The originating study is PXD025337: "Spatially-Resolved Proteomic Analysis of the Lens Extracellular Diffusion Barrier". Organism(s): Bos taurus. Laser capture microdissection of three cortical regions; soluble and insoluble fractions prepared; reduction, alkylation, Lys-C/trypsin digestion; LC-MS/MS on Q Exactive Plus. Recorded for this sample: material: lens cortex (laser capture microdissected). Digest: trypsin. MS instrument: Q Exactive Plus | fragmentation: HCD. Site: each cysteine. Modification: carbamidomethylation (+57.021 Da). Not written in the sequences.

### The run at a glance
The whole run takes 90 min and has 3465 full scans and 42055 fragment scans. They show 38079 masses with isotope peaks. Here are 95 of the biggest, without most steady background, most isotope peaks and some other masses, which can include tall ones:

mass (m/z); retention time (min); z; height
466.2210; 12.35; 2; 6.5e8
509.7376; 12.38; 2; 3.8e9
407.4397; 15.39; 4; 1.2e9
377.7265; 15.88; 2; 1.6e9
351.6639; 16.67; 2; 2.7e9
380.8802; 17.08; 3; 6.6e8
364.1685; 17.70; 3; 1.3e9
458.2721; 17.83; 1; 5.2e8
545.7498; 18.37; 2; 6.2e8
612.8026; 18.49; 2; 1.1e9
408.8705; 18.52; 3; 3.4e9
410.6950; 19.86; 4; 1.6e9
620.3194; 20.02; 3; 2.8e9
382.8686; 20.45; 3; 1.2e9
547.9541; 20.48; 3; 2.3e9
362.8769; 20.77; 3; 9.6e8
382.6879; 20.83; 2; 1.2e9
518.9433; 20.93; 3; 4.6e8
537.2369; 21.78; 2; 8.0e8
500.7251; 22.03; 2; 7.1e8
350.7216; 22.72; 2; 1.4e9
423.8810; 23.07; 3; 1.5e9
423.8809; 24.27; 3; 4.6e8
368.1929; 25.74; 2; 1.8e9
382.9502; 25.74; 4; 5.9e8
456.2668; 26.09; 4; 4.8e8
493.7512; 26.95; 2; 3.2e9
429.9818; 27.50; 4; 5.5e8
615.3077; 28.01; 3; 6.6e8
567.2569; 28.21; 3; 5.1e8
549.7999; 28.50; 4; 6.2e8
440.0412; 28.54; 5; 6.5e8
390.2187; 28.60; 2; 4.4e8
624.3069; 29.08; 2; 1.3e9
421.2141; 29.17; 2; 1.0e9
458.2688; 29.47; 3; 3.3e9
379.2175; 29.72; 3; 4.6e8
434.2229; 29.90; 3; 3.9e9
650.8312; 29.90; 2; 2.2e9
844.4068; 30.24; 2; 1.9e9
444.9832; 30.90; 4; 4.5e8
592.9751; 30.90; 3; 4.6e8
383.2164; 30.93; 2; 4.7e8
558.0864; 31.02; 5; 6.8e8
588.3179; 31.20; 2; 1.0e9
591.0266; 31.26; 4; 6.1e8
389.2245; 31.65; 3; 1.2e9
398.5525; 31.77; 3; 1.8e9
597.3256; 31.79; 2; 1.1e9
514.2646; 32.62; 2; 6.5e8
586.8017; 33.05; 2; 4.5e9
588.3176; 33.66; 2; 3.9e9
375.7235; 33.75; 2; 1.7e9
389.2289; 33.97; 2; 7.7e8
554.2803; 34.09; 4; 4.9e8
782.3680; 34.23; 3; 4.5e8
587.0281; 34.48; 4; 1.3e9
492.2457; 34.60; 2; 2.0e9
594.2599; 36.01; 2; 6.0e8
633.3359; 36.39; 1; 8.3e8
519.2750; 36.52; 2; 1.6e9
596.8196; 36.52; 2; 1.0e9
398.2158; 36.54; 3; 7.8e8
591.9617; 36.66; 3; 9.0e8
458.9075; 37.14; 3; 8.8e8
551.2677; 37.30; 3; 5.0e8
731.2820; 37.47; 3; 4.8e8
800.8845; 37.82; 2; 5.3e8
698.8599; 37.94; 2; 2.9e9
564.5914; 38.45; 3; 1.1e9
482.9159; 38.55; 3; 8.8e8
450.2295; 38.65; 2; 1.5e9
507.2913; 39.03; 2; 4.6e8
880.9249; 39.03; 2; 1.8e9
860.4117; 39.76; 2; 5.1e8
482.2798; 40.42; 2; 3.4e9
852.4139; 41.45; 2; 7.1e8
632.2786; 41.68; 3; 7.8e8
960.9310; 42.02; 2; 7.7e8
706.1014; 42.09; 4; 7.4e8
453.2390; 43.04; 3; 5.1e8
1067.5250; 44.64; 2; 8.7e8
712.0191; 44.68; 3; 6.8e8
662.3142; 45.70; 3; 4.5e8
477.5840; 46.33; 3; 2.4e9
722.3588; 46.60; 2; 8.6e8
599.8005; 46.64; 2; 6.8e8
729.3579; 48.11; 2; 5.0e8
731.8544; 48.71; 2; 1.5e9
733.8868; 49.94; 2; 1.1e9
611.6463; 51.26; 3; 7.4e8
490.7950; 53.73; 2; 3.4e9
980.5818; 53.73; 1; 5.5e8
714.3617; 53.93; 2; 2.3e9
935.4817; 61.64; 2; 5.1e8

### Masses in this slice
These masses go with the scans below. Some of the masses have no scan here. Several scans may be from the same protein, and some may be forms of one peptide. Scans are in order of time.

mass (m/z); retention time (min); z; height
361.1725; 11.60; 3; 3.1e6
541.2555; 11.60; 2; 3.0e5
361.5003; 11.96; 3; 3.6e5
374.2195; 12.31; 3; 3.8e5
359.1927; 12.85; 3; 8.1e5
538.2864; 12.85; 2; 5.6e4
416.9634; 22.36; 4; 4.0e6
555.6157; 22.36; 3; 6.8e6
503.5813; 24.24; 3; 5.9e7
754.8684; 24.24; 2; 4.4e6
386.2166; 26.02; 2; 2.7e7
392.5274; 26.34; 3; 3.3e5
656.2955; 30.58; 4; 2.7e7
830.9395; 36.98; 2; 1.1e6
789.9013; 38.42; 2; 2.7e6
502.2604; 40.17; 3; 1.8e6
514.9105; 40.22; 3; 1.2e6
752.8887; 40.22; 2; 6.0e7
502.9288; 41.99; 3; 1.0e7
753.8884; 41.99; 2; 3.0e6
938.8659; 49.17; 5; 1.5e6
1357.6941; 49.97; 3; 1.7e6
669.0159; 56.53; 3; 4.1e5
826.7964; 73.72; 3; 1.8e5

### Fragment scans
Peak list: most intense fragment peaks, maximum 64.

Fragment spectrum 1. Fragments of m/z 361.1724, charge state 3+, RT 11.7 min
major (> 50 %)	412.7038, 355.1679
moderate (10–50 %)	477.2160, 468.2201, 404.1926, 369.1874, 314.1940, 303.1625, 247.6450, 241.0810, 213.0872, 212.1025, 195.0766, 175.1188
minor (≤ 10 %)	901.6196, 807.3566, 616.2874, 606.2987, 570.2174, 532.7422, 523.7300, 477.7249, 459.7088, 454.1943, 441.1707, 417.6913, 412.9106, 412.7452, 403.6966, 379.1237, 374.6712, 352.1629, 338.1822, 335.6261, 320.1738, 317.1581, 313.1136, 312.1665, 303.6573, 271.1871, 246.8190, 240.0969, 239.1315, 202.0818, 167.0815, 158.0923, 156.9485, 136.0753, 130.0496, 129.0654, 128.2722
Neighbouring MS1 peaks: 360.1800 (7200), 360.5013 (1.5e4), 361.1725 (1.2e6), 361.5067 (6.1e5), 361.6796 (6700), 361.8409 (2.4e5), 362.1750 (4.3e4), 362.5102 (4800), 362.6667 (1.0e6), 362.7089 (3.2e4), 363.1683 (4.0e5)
Potential peptides:
1. QESNEYRR [confident]
Protein: Vimentin (VIM, P48616)
Marked peaks: 412.7038 -> y(6)(2+), 355.1679 -> precursor-H2O(3+), 247.6450 -> y(3)(2+), 175.1188 -> y(1), 369.1874 -> y(5)(2+), 468.2201 -> y(7)-H2O(2+), 303.1625 -> y(4)-H2O(2+), 241.0810 -> b(2)-NH3, 314.1940 -> y(2)-NH3, 404.1926 -> y(6)-NH3(2+), 312.1665 -> y(4)(2+), 240.0969 -> b(2)-H2O, 606.2987 -> y(4)-NH3, 454.1943 -> b(7)(2+), 202.0818 -> int. SN, 403.6966 -> y(6)-H2O(2+), 441.1707 -> b(4)-H2O, 570.2174 -> b(5)-H2O, 239.1315 -> y(3)-NH3(2+), 158.0923 -> y(1)-NH3, 136.0753 -> Y immonium, 320.1738 -> int. YR

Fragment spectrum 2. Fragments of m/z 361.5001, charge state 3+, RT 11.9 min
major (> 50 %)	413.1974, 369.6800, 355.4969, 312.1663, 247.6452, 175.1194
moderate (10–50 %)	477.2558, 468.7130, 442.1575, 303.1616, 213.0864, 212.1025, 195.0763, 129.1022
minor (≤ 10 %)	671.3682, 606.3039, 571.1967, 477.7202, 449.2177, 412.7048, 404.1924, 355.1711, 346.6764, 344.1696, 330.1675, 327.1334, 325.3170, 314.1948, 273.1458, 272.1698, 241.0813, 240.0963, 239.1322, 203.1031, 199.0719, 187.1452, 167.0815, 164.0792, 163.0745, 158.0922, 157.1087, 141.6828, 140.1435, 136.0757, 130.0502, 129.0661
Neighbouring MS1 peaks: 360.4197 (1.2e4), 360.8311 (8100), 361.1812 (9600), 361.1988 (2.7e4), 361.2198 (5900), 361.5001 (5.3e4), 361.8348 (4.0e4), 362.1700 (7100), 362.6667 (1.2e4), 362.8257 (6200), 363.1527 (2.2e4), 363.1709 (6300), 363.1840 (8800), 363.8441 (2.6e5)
Relative to scan 1, the neutral mass is about 0.98 Da heavier. Shared peaks include that scan's y(1), y(3)(2+) and y(4)(2+). Shifted by that mass, divided by the ion's charge: scan 1's y(5)(2+) to 369.6800, y(6)(2+) to 413.1974.
Potential peptides:
1. QESN(deam)EYRR [confident]
Protein: Vimentin (VIM, P48616)
Marked peaks: 312.1663 -> y(4)(2+), 413.1974 -> y(6)(2+), 355.4969 -> precursor-H2O(3+), 247.6452 -> y(3)(2+), 369.6800 -> y(5)(2+), 175.1194 -> y(1), 468.7130 -> y(7)-H2O(2+), 303.1616 -> y(4)-H2O(2+), 442.1575 -> b(4)-H2O, 477.2558 -> y(3)-NH3, 241.0813 -> b(2)-NH3, 477.7202 -> y(7)(2+), 136.0757 -> Y immonium, 404.1924 -> y(6)-H2O(2+), 571.1967 -> b(5)-H2O, 158.0922 -> y(1)-NH3, 240.0963 -> b(2)-H2O, 606.3039 -> y(4)-NH3, 239.1322 -> y(3)-NH3(2+), 157.1087 -> y(1)-H2O, 327.1334 -> b(3)-H2O, 314.1948 -> y(2)-NH3, 449.2177 -> int. EYR

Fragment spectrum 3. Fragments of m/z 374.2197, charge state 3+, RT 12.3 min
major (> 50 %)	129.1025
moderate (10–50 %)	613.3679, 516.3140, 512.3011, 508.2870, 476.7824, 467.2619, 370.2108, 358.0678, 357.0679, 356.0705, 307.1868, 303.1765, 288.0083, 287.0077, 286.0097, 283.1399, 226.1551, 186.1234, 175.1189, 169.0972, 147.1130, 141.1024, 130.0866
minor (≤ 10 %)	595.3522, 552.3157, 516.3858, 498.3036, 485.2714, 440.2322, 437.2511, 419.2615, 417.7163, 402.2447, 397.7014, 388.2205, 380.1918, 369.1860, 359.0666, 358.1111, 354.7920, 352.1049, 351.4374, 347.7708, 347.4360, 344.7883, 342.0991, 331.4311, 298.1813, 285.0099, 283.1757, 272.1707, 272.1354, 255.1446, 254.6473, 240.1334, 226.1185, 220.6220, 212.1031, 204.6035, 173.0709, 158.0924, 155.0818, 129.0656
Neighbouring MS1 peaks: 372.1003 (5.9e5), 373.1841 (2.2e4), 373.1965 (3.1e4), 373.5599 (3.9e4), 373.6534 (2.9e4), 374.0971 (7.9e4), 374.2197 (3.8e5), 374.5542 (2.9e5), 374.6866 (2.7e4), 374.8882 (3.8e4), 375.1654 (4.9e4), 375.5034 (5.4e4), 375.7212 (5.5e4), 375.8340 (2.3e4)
Potential peptides:
1. PAGGPKPPSGKK [confident]
Protein: T-complex protein 1 subunit theta (CCT8, Q3ZCI9)
Marked peaks: 129.1025 -> y(1)-H2O, 516.3140 -> y(5), 613.3679 -> y(6), 307.1868 -> y(6)(2+), 141.1024 -> a(2), 303.1765 -> b(7)(2+), 467.2619 -> int. PPSGK, 147.1130 -> y(1), 512.3011 -> y(11)(2+), 508.2870 -> b(6), 283.1399 -> b(4), 476.7824 -> y(10)(2+), 169.0972 -> b(2), 130.0866 -> y(1)-NH3, 370.2108 -> int. PSGK, 283.1757 -> int. GPK, 380.1918 -> b(5), 498.3036 -> y(5)-H2O, 212.1031 -> int. GGP, 298.1813 -> y(6)-H2O(2+), 254.6473 -> b(6)(2+), 255.1446 -> a(4), 226.1185 -> b(3), 419.2615 -> y(4), 595.3522 -> y(6)-H2O

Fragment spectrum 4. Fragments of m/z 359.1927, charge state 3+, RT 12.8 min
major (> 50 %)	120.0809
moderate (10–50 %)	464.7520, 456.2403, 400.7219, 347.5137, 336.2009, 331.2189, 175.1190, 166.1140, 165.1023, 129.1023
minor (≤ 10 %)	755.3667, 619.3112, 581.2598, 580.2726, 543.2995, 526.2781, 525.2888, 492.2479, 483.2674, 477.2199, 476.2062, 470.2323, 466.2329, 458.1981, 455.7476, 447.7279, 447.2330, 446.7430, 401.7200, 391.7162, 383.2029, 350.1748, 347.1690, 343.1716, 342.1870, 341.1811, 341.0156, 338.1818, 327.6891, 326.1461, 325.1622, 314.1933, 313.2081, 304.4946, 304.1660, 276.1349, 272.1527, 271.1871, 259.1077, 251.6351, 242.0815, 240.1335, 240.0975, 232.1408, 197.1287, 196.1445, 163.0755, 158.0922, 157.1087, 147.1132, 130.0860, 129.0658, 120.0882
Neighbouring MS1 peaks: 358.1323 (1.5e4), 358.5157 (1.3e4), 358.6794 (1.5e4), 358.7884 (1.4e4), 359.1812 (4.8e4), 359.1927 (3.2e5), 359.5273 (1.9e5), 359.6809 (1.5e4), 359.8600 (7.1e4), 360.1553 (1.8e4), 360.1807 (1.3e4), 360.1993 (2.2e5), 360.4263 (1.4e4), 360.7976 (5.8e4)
Potential peptides:
1. FQEKPDRR [confident]
Protein: Secernin-1 (SCRN1, P83939)
Marked peaks: 120.0809 -> F immonium, 175.1190 -> y(1), 400.7219 -> y(6)(2+), 456.2403 -> y(7)-NH3(2+), 464.7520 -> y(7)(2+), 166.1140 -> y(2)(2+), 336.2009 -> y(5)(2+), 331.2189 -> y(2), 272.1527 -> y(4)(2+), 455.7476 -> y(7)-H2O(2+), 391.7162 -> y(6)-H2O(2+), 526.2781 -> y(4)-NH3, 158.0922 -> y(1)-NH3, 543.2995 -> y(4), 259.1077 -> b(2)-NH3, 525.2888 -> y(4)-H2O, 276.1349 -> b(2), 313.2081 -> y(2)-H2O, 314.1933 -> y(2)-NH3, 341.1811 -> int. KPD, 327.6891 -> y(5)-NH3(2+), 157.1087 -> y(1)-H2O

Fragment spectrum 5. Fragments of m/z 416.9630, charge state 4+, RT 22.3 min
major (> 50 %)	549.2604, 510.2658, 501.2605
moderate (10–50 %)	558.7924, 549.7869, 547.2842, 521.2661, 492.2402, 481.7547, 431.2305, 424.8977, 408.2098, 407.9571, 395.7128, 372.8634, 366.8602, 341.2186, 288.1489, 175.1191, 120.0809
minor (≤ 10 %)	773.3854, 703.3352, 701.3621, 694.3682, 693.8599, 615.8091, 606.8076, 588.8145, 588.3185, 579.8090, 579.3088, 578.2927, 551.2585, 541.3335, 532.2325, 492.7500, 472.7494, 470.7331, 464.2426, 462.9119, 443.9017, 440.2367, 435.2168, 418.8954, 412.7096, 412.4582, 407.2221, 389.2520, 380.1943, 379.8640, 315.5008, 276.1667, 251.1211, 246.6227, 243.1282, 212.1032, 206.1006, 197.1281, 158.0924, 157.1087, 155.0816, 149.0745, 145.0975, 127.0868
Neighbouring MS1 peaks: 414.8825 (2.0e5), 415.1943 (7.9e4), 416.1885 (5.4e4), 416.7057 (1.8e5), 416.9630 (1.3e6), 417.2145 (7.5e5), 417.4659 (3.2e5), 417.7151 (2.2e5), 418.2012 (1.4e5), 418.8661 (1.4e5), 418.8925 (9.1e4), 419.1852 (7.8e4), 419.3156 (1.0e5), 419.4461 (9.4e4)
Potential peptides:
1. RMFGGPGTASRPSSTR [confident]
Protein: Vimentin (VIM, P48616)
Marked peaks: 510.2658 -> y(10)(2+), 549.2604 -> b(5), 501.2605 -> y(10)-H2O(2+), 481.7547 -> y(9)(2+), 431.2305 -> y(8)(2+), 521.2661 -> a(5), 175.1191 -> y(1), 492.2402 -> b(4), 120.0809 -> F immonium, 549.7869 -> y(11)-H2O(2+), 372.8634 -> y(11)(3+), 395.7128 -> y(7)(2+), 547.2842 -> y(5), 288.1489 -> b(2), 558.7924 -> y(11)(2+), 127.0868 -> int. GP-CO, 435.2168 -> b(3), 155.0816 -> int. GP, 472.7494 -> y(9)-H2O(2+), 703.3352 -> b(7), 246.6227 -> b(4)(2+), 412.4582 -> precursor-H2O(4+), 464.2426 -> a(4), 773.3854 -> y(7)-NH3, 212.1032 -> int. GGP, 276.1667 -> y(2), 407.2221 -> a(3), 158.0924 -> y(1)-NH3, 606.8076 -> y(13)-H2O(2+), 157.1087 -> y(1)-H2O, 412.7096 -> precursor-NH3(4+), 615.8091 -> y(13)(2+), 532.2325 -> b(5)-NH3, 578.2927 -> y(12)-H2O(2+)

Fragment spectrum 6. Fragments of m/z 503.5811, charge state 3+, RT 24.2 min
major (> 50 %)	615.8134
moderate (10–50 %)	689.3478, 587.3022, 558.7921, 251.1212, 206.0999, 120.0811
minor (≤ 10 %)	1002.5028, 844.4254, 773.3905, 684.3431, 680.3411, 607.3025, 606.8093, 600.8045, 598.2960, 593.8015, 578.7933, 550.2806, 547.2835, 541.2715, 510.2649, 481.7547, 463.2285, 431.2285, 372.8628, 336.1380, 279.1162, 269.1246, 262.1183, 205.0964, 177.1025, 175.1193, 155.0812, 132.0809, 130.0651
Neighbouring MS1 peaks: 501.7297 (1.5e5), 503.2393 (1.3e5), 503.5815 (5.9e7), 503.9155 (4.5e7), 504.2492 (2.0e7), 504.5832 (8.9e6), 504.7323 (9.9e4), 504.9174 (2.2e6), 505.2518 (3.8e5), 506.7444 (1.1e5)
Relative to scan 5, the neutral mass is about 156.10 Da lighter. Shared peaks include that scan's y(1), y(5), y(8)(2+), y(9)(2+), y(10)(2+), y(11)(2+) and y(13)(2+). Moved by the same mass: scan 5's b(3) to 279.1162 (b(2) here), b(4) to 336.1380 (b(3) here).
Potential peptides:
1. MFGGPGTASRPSSTR [confident]
Protein: Vimentin (VIM, P48616)
Marked peaks: 615.8134 -> y(13)(2+), 251.1212 -> a(2), 689.3478 -> y(14)(2+), 558.7921 -> y(11)(2+), 120.0811 -> F immonium, 587.3022 -> y(12)(2+), 175.1193 -> y(1), 547.2835 -> y(5), 279.1162 -> b(2), 550.2806 -> y(11)-NH3(2+), 606.8093 -> y(13)-H2O(2+), 607.3025 -> y(13)-NH3(2+), 510.2649 -> y(10)(2+), 773.3905 -> y(7)-NH3, 844.4254 -> y(8)-NH3, 578.7933 -> y(12)-NH3(2+), 680.3411 -> y(14)-H2O(2+), 177.1025 -> int. FG-CO, 262.1183 -> int. FGG, 431.2285 -> y(8)(2+), 336.1380 -> b(3), 1002.5028 -> y(10)-NH3, 155.0812 -> int. GP, 481.7547 -> y(9)(2+), 205.0964 -> int. FG, 269.1246 -> int. GGPG

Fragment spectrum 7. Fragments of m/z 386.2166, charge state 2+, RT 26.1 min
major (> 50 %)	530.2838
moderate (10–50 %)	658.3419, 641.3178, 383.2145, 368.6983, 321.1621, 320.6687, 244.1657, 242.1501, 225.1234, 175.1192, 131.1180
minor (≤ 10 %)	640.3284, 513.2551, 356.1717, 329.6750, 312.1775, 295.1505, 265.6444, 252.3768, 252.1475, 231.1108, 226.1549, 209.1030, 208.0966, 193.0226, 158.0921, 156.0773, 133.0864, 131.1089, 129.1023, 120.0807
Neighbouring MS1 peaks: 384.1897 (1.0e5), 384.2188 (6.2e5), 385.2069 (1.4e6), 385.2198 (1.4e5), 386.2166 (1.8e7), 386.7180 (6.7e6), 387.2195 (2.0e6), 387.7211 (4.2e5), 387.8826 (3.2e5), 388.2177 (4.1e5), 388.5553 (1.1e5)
Potential peptides: unidentified

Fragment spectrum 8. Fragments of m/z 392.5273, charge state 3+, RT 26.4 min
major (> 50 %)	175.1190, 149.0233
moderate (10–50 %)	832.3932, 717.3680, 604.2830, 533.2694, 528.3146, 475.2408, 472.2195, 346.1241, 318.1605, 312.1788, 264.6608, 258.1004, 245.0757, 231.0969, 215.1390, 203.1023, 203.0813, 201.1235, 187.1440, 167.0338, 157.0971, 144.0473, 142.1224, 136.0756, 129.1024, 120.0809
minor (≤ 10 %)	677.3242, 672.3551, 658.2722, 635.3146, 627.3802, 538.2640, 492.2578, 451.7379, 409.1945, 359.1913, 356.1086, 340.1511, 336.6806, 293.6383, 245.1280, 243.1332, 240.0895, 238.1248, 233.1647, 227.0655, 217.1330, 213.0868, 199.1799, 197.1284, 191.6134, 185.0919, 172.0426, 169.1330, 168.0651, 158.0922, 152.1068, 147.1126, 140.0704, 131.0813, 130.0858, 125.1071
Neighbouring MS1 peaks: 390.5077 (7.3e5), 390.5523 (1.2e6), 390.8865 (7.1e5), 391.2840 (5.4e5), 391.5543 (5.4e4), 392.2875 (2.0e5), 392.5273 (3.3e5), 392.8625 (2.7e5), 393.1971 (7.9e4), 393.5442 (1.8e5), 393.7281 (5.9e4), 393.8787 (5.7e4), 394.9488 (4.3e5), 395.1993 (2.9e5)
Potential peptides:
1. LTEDLEYHR [confident]
Protein: Oxysterol-binding protein (OSBP2, A0A3Q1MPZ5)
Marked peaks: 175.1190 -> y(1), 475.2408 -> y(3), 832.3932 -> y(6), 604.2830 -> y(4), 717.3680 -> y(5), 312.1788 -> y(2), 187.1440 -> a(2), 136.0756 -> Y immonium, 346.1241 -> int. TED, 472.2195 -> y(7)-H2O(2+), 215.1390 -> b(2), 359.1913 -> y(5)(2+), 197.1284 -> b(2)-H2O, 293.6383 -> y(4)-H2O(2+), 238.1248 -> y(3)(2+), 158.0922 -> y(1)-NH3

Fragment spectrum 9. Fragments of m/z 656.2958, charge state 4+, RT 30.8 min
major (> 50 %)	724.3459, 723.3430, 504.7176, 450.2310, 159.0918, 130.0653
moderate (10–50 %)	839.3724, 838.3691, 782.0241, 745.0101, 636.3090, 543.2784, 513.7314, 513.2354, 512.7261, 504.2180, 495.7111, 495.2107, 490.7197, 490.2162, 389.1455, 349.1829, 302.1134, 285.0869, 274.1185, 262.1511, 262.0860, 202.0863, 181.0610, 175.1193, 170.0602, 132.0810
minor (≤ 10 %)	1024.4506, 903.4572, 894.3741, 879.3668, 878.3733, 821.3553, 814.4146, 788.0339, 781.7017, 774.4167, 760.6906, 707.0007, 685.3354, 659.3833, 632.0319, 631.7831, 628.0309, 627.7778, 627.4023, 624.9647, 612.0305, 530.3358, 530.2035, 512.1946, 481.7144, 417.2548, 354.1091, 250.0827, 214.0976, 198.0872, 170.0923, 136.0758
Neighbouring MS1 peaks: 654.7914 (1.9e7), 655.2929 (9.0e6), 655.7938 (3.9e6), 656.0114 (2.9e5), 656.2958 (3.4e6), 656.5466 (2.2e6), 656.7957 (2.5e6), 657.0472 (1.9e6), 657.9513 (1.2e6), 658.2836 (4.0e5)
Potential peptides: none found

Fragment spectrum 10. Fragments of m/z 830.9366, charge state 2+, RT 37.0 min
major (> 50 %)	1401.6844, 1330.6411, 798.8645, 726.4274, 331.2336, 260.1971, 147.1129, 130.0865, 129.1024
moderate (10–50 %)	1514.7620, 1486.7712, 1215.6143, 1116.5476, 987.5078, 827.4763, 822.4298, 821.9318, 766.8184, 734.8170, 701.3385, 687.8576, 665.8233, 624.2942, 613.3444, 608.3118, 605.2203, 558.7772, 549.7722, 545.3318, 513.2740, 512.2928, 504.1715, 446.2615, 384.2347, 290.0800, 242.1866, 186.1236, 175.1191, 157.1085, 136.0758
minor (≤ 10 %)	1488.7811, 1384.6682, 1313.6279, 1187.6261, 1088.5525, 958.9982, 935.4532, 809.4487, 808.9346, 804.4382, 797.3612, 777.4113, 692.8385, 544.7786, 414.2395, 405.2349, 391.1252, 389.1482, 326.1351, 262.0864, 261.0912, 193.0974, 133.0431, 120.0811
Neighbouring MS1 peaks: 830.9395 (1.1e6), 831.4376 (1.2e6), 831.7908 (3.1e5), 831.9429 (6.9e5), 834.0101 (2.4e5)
Potential peptides:
1. RQVQTLTCEVDALK [confident]
Protein: Vimentin (VIM, P48616)
Marked peaks: 147.1129 -> y(1), 331.2336 -> y(3), 1330.6411 -> b(11), 260.1971 -> y(2), 1401.6844 -> b(12), 129.1024 -> y(1)-H2O, 726.4274 -> b(6), 130.0865 -> y(1)-NH3, 1116.5476 -> b(9), 827.4763 -> b(7), 1514.7620 -> b(13), 822.4298 -> precursor-NH3(2+), 446.2615 -> y(4), 665.8233 -> b(11)(2+), 558.7772 -> b(9)(2+), 512.2928 -> b(4), 1215.6143 -> b(10), 1486.7712 -> y(13)-H2O, 545.3318 -> y(5), 608.3118 -> b(10)(2+), 613.3444 -> b(5), 384.2347 -> b(3), 987.5078 -> b(8), 821.9318 -> precursor-H2O(2+), 242.1866 -> y(2)-H2O, 290.0800 -> int. CE, 549.7722 -> b(9)-H2O(2+), 701.3385 -> b(12)(2+), 414.2395 -> b(7)(2+), 391.1252 -> int. TCE, 1187.6261 -> a(10), 692.8385 -> b(12)-NH3(2+), 935.4532 -> y(8), 1313.6279 -> b(11)-NH3, 133.0431 -> C(cam) immonium, 405.2349 -> b(7)-H2O(2+), 1088.5525 -> a(9), 389.1482 -> int. CEV, 262.0864 -> int. TC, 1384.6682 -> b(12)-NH3

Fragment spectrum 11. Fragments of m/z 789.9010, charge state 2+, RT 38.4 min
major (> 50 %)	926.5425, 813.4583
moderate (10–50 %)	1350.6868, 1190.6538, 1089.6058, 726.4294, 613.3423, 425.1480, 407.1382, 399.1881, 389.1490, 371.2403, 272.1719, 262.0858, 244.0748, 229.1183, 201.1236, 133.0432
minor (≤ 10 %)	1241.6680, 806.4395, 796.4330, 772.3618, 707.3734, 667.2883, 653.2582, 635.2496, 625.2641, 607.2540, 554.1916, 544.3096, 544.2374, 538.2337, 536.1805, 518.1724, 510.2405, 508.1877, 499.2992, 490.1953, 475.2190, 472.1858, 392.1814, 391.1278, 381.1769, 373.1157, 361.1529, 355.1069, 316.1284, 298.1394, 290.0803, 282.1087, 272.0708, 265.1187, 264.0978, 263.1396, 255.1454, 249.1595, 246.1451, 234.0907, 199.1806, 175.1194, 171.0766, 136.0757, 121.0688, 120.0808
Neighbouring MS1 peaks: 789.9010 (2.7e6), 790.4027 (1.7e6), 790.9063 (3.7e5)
Potential peptides:
1. VECTYISINQVPR [confident]
Protein: Secernin-1 (SCRN1, P83939)
Marked peaks: 813.4583 -> y(7), 926.5425 -> y(8), 272.1719 -> y(2), 1089.6058 -> y(9), 229.1183 -> b(2), 1190.6538 -> y(10), 613.3423 -> y(5), 201.1236 -> a(2), 133.0432 -> C(cam) immonium, 726.4294 -> y(6), 389.1490 -> b(3), 1350.6868 -> y(11), 262.0858 -> int. CT, 371.2403 -> y(3), 407.1382 -> int. CTY-H2O, 244.0748 -> int. CT-H2O, 425.1480 -> int. CTY, 175.1194 -> y(1), 136.0757 -> Y immonium, 373.1157 -> int. ECT-H2O, 472.1858 -> b(4)-H2O, 234.0907 -> int. CT-CO, 499.2992 -> y(4), 625.2641 -> a(5), 290.0803 -> int. EC, 635.2496 -> b(5)-H2O, 653.2582 -> b(5), 490.1953 -> b(4), 255.1454 -> y(2)-NH3, 554.1916 -> int. ECTY, 265.1187 -> int. TY, 391.1278 -> int. ECT, 796.4330 -> y(7)-NH3, 361.1529 -> a(3), 272.0708 -> int. EC-H2O, 538.2337 -> int. CTYI

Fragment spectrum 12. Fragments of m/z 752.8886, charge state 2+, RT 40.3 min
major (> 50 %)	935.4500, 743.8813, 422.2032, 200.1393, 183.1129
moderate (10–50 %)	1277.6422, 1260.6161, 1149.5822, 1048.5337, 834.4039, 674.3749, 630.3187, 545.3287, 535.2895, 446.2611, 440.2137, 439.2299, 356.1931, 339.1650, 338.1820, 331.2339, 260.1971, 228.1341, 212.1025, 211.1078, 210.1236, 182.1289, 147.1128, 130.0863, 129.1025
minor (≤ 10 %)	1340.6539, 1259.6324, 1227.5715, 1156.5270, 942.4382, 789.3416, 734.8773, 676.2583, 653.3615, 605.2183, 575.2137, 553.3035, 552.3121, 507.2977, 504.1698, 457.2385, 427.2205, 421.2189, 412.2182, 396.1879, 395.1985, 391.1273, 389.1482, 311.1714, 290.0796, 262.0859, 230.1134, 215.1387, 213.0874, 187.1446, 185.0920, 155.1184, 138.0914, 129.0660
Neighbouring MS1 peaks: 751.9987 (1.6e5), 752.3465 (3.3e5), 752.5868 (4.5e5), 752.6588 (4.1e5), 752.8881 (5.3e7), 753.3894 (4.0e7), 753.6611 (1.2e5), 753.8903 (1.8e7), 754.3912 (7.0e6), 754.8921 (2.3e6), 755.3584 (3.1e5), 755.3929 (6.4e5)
Relative to scan 10, the neutral mass is about 156.10 Da lighter. Recurring here: scan 10's y(1), y(2), y(3), y(4), y(5) and y(8). Shifted by that mass: that scan's b(3) to 228.1341 (b(2) here), b(4) to 356.1931 (b(3) here), b(5) to 457.2385 (b(4) here).
Potential peptides:
1. QVQTLTCEVDALK [confident]
Protein: Vimentin (VIM, P48616)
Marked peaks: 935.4500 -> y(8), 200.1393 -> a(2), 743.8813 -> precursor-H2O(2+), 1149.5822 -> y(10), 339.1650 -> b(3)-NH3, 228.1341 -> b(2), 834.4039 -> y(7), 1048.5337 -> y(9), 440.2137 -> b(4)-NH3, 1277.6422 -> y(11), 210.1236 -> b(2)-H2O, 147.1128 -> y(1), 446.2611 -> y(4), 331.2339 -> y(3), 211.1078 -> b(2)-NH3, 1260.6161 -> y(11)-NH3, 338.1820 -> b(3)-H2O, 545.3287 -> y(5), 674.3749 -> y(6), 212.1025 -> int. QT-H2O, 356.1931 -> b(3), 130.0863 -> y(1)-NH3, 129.1025 -> y(1)-H2O, 260.1971 -> y(2), 439.2299 -> b(4)-H2O, 630.3187 -> y(11)-H2O(2+), 230.1134 -> int. QT, 1227.5715 -> b(11)-H2O, 1156.5270 -> b(10)-H2O, 552.3121 -> b(5)-H2O, 1259.6324 -> y(11)-H2O, 391.1273 -> int. TCE, 457.2385 -> b(4), 187.1446 -> int. TL-CO, 215.1387 -> int. TL, 653.3615 -> b(6)-H2O, 290.0796 -> int. CE, 389.1482 -> int. CEV, 942.4382 -> b(8)-H2O, 1340.6539 -> b(12)-H2O, 553.3035 -> b(5)-NH3, 262.0859 -> int. TC

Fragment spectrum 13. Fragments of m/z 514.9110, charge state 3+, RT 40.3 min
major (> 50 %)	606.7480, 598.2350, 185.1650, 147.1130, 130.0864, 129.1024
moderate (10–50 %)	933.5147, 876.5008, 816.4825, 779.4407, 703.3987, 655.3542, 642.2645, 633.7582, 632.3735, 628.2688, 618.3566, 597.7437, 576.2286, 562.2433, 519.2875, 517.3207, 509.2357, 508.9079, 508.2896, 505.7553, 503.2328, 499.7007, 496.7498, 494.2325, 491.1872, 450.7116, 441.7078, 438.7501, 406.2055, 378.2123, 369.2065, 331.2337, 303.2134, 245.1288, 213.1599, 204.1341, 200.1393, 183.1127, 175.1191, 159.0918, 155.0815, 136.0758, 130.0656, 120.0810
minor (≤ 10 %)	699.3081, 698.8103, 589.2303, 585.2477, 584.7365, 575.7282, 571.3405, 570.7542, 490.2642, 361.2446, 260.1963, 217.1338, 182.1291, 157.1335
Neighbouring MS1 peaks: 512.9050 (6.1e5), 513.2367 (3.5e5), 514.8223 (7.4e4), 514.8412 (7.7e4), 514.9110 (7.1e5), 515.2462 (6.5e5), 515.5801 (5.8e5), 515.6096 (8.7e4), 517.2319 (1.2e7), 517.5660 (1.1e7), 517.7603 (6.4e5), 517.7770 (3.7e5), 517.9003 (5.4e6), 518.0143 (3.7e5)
Potential peptides:
1. QVQTLTCEVDALK + a calcium ion in place of two protons (+37.947 Da) (site open) [unlikely]
Protein: Vimentin (VIM, P48616), if the peptide is right
Marked peaks: 129.1024 -> y(1)-H2O, 130.0864 -> y(1)-NH3, 147.1130 -> y(1), 509.2357 -> precursor-NH3(3+), 508.9079 -> precursor-H2O(3+), 200.1393 -> a(2), 331.2337 -> y(3), 699.3081 -> y(12)-NH3(2+), 260.1963 -> y(2)

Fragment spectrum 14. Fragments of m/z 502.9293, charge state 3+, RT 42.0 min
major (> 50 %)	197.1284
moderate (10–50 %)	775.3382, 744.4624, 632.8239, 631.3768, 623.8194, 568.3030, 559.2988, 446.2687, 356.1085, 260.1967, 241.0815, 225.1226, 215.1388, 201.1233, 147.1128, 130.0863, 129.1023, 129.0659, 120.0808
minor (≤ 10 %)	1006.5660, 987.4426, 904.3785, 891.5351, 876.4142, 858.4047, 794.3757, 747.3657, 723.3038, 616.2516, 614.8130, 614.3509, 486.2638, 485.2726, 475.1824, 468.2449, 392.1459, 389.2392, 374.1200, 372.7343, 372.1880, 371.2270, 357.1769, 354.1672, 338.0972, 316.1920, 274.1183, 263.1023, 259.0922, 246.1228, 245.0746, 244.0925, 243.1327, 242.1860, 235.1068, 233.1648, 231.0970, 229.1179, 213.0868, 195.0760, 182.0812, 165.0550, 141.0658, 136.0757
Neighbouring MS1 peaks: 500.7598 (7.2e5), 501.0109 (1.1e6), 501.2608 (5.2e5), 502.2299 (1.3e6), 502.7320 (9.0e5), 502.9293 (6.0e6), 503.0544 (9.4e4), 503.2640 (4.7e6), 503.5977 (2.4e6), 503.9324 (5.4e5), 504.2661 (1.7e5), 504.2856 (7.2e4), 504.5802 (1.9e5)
Potential peptides:
1. ELEEDFIKNELK [confident]
Protein: Coactosin-like protein (COTL1, Q2HJ57)
Marked peaks: 120.0808 -> F immonium, 129.1023 -> y(1)-H2O, 631.3768 -> y(5), 623.8194 -> y(10)-H2O(2+), 215.1388 -> a(2), 260.1967 -> y(2), 147.1128 -> y(1), 130.0863 -> y(1)-NH3, 632.8239 -> y(10)(2+), 559.2988 -> y(9)-H2O(2+), 225.1226 -> b(2)-H2O, 744.4624 -> y(6), 568.3030 -> y(9)(2+), 241.0815 -> int. EE-H2O, 356.1085 -> int. EED-H2O, 446.2687 -> y(7)(2+), 235.1068 -> int. DF-CO, 485.2726 -> y(4)-H2O, 231.0970 -> int. EE-CO, 1006.5660 -> y(8), 242.1860 -> y(2)-H2O, 891.5351 -> y(7), 372.7343 -> y(6)(2+), 244.0925 -> int. NE, 259.0922 -> int. EE, 357.1769 -> int. NEL, 372.1880 -> int. KNE, 374.1200 -> int. EED, 354.1672 -> b(3)-H2O, 263.1023 -> int. DF, 245.0746 -> int. ED, 243.1327 -> b(2), 316.1920 -> y(5)(2+), 389.2392 -> y(3), 614.3509 -> y(5)-NH3, 392.1459 -> int. EDF, 371.2270 -> y(3)-H2O, 616.2516 -> b(5)

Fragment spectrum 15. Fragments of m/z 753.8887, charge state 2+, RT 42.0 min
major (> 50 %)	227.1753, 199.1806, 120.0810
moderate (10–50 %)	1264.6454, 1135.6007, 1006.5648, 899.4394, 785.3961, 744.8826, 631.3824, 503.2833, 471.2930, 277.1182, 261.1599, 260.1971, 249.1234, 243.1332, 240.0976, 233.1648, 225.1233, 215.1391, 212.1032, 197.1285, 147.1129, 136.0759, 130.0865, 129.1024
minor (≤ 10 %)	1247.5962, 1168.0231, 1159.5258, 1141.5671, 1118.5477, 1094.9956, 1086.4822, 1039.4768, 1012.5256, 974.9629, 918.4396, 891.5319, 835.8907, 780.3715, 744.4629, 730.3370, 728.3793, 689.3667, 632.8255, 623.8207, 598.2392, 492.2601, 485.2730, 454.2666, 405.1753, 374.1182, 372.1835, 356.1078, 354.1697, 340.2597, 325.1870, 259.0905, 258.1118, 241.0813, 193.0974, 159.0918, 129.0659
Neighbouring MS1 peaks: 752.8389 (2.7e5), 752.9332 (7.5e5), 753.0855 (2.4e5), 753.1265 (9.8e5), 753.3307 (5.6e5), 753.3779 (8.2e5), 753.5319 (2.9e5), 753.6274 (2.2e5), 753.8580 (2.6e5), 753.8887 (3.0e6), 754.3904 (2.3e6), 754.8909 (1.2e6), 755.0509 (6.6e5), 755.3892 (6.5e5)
The same neutral mass as scan 14, in a different charge state and at about the same time. Shared peaks include scan 14's b(2), y(1), y(2), y(5), y(6), y(7), y(8) and y(10)(2+).
Potential peptides:
1. ELEEDFIKNELK [confident]
Protein: Coactosin-like protein (COTL1, Q2HJ57)
Marked peaks: 120.0810 -> F immonium, 215.1391 -> a(2), 233.1648 -> int. FI-CO, 147.1129 -> y(1), 260.1971 -> y(2), 744.8826 -> precursor-H2O(2+), 129.1024 -> y(1)-H2O, 631.3824 -> y(5), 261.1599 -> int. FI, 225.1233 -> b(2)-H2O, 130.0865 -> y(1)-NH3, 243.1332 -> b(2), 1264.6454 -> y(10), 503.2833 -> y(4), 1135.6007 -> y(9), 1006.5648 -> y(8), 241.0813 -> int. EE-H2O, 744.4629 -> y(6), 891.5319 -> y(7), 354.1697 -> b(3)-H2O, 632.8255 -> y(10)(2+), 598.2392 -> b(5)-H2O, 623.8207 -> y(10)-H2O(2+), 259.0905 -> int. EE, 356.1078 -> int. EED-H2O, 374.1182 -> int. EED, 689.3667 -> y(11)(2+), 485.2730 -> y(4)-H2O, 1118.5477 -> b(9)

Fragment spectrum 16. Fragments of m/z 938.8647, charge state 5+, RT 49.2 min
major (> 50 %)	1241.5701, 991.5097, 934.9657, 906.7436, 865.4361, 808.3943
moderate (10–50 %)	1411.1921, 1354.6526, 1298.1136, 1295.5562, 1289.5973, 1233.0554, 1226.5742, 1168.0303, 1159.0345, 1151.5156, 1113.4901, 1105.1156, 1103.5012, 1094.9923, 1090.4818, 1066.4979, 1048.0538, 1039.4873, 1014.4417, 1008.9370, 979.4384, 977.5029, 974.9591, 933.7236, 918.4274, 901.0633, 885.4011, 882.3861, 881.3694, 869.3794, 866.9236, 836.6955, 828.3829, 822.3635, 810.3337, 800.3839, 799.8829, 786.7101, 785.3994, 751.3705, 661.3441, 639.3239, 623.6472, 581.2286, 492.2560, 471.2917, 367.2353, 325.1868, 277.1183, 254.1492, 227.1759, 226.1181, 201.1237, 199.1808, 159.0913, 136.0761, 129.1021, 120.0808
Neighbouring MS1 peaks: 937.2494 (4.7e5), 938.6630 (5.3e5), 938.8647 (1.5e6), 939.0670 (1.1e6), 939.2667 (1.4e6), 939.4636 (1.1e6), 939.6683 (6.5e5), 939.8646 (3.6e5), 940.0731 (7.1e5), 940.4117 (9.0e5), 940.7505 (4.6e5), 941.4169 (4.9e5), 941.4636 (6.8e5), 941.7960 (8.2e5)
Potential peptides: not identified

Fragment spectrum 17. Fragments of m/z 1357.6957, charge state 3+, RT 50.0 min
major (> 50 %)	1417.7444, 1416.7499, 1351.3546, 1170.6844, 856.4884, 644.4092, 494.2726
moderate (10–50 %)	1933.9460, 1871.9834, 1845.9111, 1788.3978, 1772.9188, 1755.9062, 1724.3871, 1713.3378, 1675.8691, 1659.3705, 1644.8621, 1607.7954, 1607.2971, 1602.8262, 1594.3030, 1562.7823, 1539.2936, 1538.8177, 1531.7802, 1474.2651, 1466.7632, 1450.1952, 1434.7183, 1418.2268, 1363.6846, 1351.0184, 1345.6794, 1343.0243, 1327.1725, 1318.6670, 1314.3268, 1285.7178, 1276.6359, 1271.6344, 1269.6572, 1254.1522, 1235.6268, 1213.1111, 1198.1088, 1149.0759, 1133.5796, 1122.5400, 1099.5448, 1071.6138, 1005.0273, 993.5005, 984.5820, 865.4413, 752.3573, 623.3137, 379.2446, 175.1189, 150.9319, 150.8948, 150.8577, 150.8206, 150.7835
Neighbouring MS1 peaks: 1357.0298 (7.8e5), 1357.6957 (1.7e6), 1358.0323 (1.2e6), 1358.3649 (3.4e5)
Potential peptides:
1. KLHDEEIQELQAQIQEQHVQIDMDVSKPDLTAALR at M+2 [confident]
Protein: Vimentin (VIM, P48616)
Marked peaks: 856.4884 -> y(8), 1351.3546 -> precursor-NH3(3+), 644.4092 -> y(6), 1417.7444 -> y(13)+i, 1170.6844 -> y(11), 494.2726 -> b(4), 1416.7499 -> y(13), 1531.7802 -> y(14), 1772.9188 -> y(16), 865.4413 -> b(7), 1607.7954 -> b(27)(2+)+i, 1071.6138 -> y(10), 1235.6268 -> b(10), 1122.5400 -> b(9), 1149.0759 -> b(19)(2+), 1363.6846 -> b(11), 379.2446 -> b(3), 1276.6359 -> y(33)(3+), 752.3573 -> b(6), 1327.1725 -> b(22)(2+), 1005.0273 -> y(18)(2+), 175.1189 -> y(1), 1644.8621 -> y(15), 993.5005 -> b(8), 1351.0184 -> precursor-H2O(3+), 1450.1952 -> b(24)(2+), 1434.7183 -> b(12), 1675.8691 -> b(14), 1474.2651 -> y(26)(2+), 1213.1111 -> b(20)(2+), 1099.5448 -> b(18)(2+), 1345.6794 -> b(11)-H2O, 1594.3030 -> y(28)-NH3(2+), 1269.6572 -> b(21)(2+), 1602.8262 -> y(28)(2+), 1607.2971 -> b(27)(2+), 1871.9834 -> y(17), 1788.3978 -> y(31)(2+), 1562.7823 -> b(13), 623.3137 -> b(5), 1254.1522 -> y(22)(2+), 1659.3705 -> y(29)(2+), 1285.7178 -> y(12), 984.5820 -> y(9), 1845.9111 -> y(32)(2+), 1713.3378 -> b(29)(2+), 1133.5796 -> y(20)(2+), 1755.9062 -> y(16)-NH3, 1314.3268 -> y(34)(3+)

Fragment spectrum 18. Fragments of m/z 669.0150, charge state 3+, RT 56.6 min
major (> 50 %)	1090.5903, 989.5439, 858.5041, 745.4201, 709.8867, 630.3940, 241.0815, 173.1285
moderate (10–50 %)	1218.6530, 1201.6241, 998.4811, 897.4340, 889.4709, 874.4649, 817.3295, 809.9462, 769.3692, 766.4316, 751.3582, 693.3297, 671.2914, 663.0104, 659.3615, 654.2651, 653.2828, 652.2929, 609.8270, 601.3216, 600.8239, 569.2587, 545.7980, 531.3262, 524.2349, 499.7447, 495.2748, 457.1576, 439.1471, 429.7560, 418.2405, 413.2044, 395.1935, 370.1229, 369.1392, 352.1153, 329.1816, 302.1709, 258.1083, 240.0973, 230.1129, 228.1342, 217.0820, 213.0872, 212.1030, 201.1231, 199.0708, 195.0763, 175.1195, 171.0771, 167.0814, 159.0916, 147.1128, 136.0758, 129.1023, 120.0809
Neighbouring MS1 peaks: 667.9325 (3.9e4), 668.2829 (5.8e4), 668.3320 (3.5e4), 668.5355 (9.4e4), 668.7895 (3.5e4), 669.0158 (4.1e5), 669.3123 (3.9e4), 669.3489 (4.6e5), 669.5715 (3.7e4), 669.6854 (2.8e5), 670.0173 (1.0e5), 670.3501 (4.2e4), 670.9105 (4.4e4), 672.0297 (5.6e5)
Potential peptides:
1. QEESITVQTMIDVLRDK [confident]
Protein: Secernin-1 (SCRN1, P83939)
Marked peaks: 745.4201 -> y(6), 858.5041 -> y(7), 241.0815 -> b(2)-NH3, 709.8867 -> y(12)(2+), 1090.5903 -> y(9), 173.1285 -> int. SI-CO, 630.3940 -> y(5), 989.5439 -> y(8), 230.1129 -> a(2), 201.1231 -> int. SI, 1218.6530 -> y(10), 601.3216 -> y(10)-NH3(2+), 531.3262 -> y(4), 663.0104 -> precursor-H2O(3+), 659.3615 -> y(11)(2+), 600.8239 -> y(10)-H2O(2+), 370.1229 -> b(3)-NH3, 457.1576 -> b(4)-NH3, 258.1083 -> b(2), 609.8270 -> y(10)(2+), 1201.6241 -> y(10)-NH3, 329.1816 -> int. TVQ, 671.2914 -> b(6)-NH3, 199.0708 -> int. ES-H2O, 545.7980 -> y(9)(2+), 228.1342 -> int. VQ, 569.2587 -> b(5)-H2O, 240.0973 -> b(2)-H2O, 766.4316 -> y(13)(2+), 769.3692 -> b(7)-H2O, 809.9462 -> y(14)(2+), 129.1023 -> y(1)-H2O, 418.2405 -> y(3), 495.2748 -> y(8)(2+), 897.4340 -> b(8)-H2O, 217.0820 -> int. ES, 998.4811 -> b(9)-H2O, 147.1128 -> y(1), 429.7560 -> y(7)(2+), 302.1709 -> int. SIT, 369.1392 -> b(3)-H2O, 874.4649 -> y(15)(2+)

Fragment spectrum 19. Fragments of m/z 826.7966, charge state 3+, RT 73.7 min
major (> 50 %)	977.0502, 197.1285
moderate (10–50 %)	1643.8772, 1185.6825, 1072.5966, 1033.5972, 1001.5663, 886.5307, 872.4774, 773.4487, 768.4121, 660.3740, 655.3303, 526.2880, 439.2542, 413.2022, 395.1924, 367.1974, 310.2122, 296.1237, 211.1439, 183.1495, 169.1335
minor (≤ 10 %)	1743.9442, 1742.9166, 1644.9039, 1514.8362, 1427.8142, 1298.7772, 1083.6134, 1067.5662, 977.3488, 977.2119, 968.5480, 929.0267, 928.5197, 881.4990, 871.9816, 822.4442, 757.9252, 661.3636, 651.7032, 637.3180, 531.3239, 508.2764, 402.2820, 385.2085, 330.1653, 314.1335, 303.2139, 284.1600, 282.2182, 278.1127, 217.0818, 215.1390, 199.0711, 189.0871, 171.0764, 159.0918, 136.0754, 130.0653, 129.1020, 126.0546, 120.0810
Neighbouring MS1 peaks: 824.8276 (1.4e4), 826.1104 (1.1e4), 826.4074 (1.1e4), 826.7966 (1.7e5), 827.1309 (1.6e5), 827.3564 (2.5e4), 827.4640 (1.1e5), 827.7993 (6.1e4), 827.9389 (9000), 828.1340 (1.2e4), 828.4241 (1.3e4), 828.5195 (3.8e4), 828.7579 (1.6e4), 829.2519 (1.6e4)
Potential peptides:
1. ESPVIPLVESELLADILEEVRK [confident]
Protein: Trans-1,2-dihydrobenzene-1,2-diol dehydrogenase (DHDH, Q148L6)
Marked peaks: 977.0502 -> y(17)(2+), 197.1285 -> int. PV, 169.1335 -> int. PV-CO, 395.1924 -> b(4)-H2O, 310.2122 -> int. PVI, 1072.5966 -> y(9), 296.1237 -> b(3)-H2O, 413.2022 -> b(4), 211.1439 -> int. IP, 1185.6825 -> y(10), 872.4774 -> y(15)(2+)+i, 183.1495 -> int. IP-CO, 439.2542 -> int. PLVE, 526.2880 -> b(5), 1033.5972 -> y(18)(2+), 1001.5663 -> y(8), 886.5307 -> y(7), 773.4487 -> y(6), 1643.8772 -> y(14), 660.3740 -> y(5), 655.3303 -> int. PLVESE, 1514.8362 -> y(13), 871.9816 -> y(15)(2+), 508.2764 -> b(5)-H2O, 402.2820 -> y(3), 199.0711 -> b(2)-H2O, 1298.7772 -> y(11), 385.2085 -> a(4), 303.2139 -> y(2), 822.4442 -> y(14)(2+), 929.0267 -> y(16)(2+)+i, 531.3239 -> y(4), 330.1653 -> int. SEL, 189.0871 -> a(2), 968.5480 -> y(17)-NH3(2+), 284.1600 -> int. SPV, 217.0818 -> b(2), 1427.8142 -> y(12), 314.1335 -> b(3), 928.5197 -> y(16)(2+), 757.9252 -> y(13)(2+), 129.1020 -> y(1)-H2O

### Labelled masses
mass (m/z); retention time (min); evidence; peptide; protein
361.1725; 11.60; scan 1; QESNEYRR; VIM
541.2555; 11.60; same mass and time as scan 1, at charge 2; QESNEYRR; VIM
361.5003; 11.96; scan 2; QESN(deam)EYRR; VIM
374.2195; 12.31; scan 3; PAGGPKPPSGKK; CCT8
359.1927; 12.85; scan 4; FQEKPDRR; SCRN1
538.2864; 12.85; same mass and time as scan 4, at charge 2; FQEKPDRR; SCRN1
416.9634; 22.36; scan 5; RMFGGPGTASRPSSTR; VIM
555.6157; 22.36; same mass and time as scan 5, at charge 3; RMFGGPGTASRPSSTR; VIM
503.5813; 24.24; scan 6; MFGGPGTASRPSSTR; VIM
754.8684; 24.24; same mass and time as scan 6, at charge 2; MFGGPGTASRPSSTR; VIM
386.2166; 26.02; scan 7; no label; -
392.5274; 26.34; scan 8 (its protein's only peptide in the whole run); LTEDLEYHR; OSBP2 (rests on one peptide)
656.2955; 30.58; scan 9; no label; -
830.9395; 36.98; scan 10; RQVQTLTCEVDALK; VIM
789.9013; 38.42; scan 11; VECTYISINQVPR; SCRN1
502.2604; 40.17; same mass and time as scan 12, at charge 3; QVQTLTCEVDALK; VIM
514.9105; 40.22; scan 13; QVQTLTCEVDALK + a calcium ion in place of two protons (+37.947 Da) (site open) (only a guess); VIM, if the peptide is right
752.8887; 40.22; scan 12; QVQTLTCEVDALK; VIM
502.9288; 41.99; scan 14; ELEEDFIKNELK; COTL1
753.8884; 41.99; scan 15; ELEEDFIKNELK; COTL1
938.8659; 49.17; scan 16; no label; -
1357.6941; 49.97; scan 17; KLHDEEIQELQAQIQEQHVQIDMDVSKPDLTAALR at M+2; VIM
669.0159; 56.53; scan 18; QEESITVQTMIDVLRDK; SCRN1
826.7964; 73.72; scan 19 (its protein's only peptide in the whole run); ESPVIPLVESELLADILEEVRK; DHDH (rests on one peptide)

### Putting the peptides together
- Scans 1, 2, 5, 6, 10, 12 and 17: 6 peptides of Vimentin (VIM, P48616). These scans cover residues 13-28, 236-270 and 314-334 of its 466 residues. Scan 13 may belong here too.
- Scans 4, 11 and 18: 3 peptides of Secernin-1 (SCRN1, P83939). These scans cover residues 52-64, 245-261 and 337-344 of its 414 residues.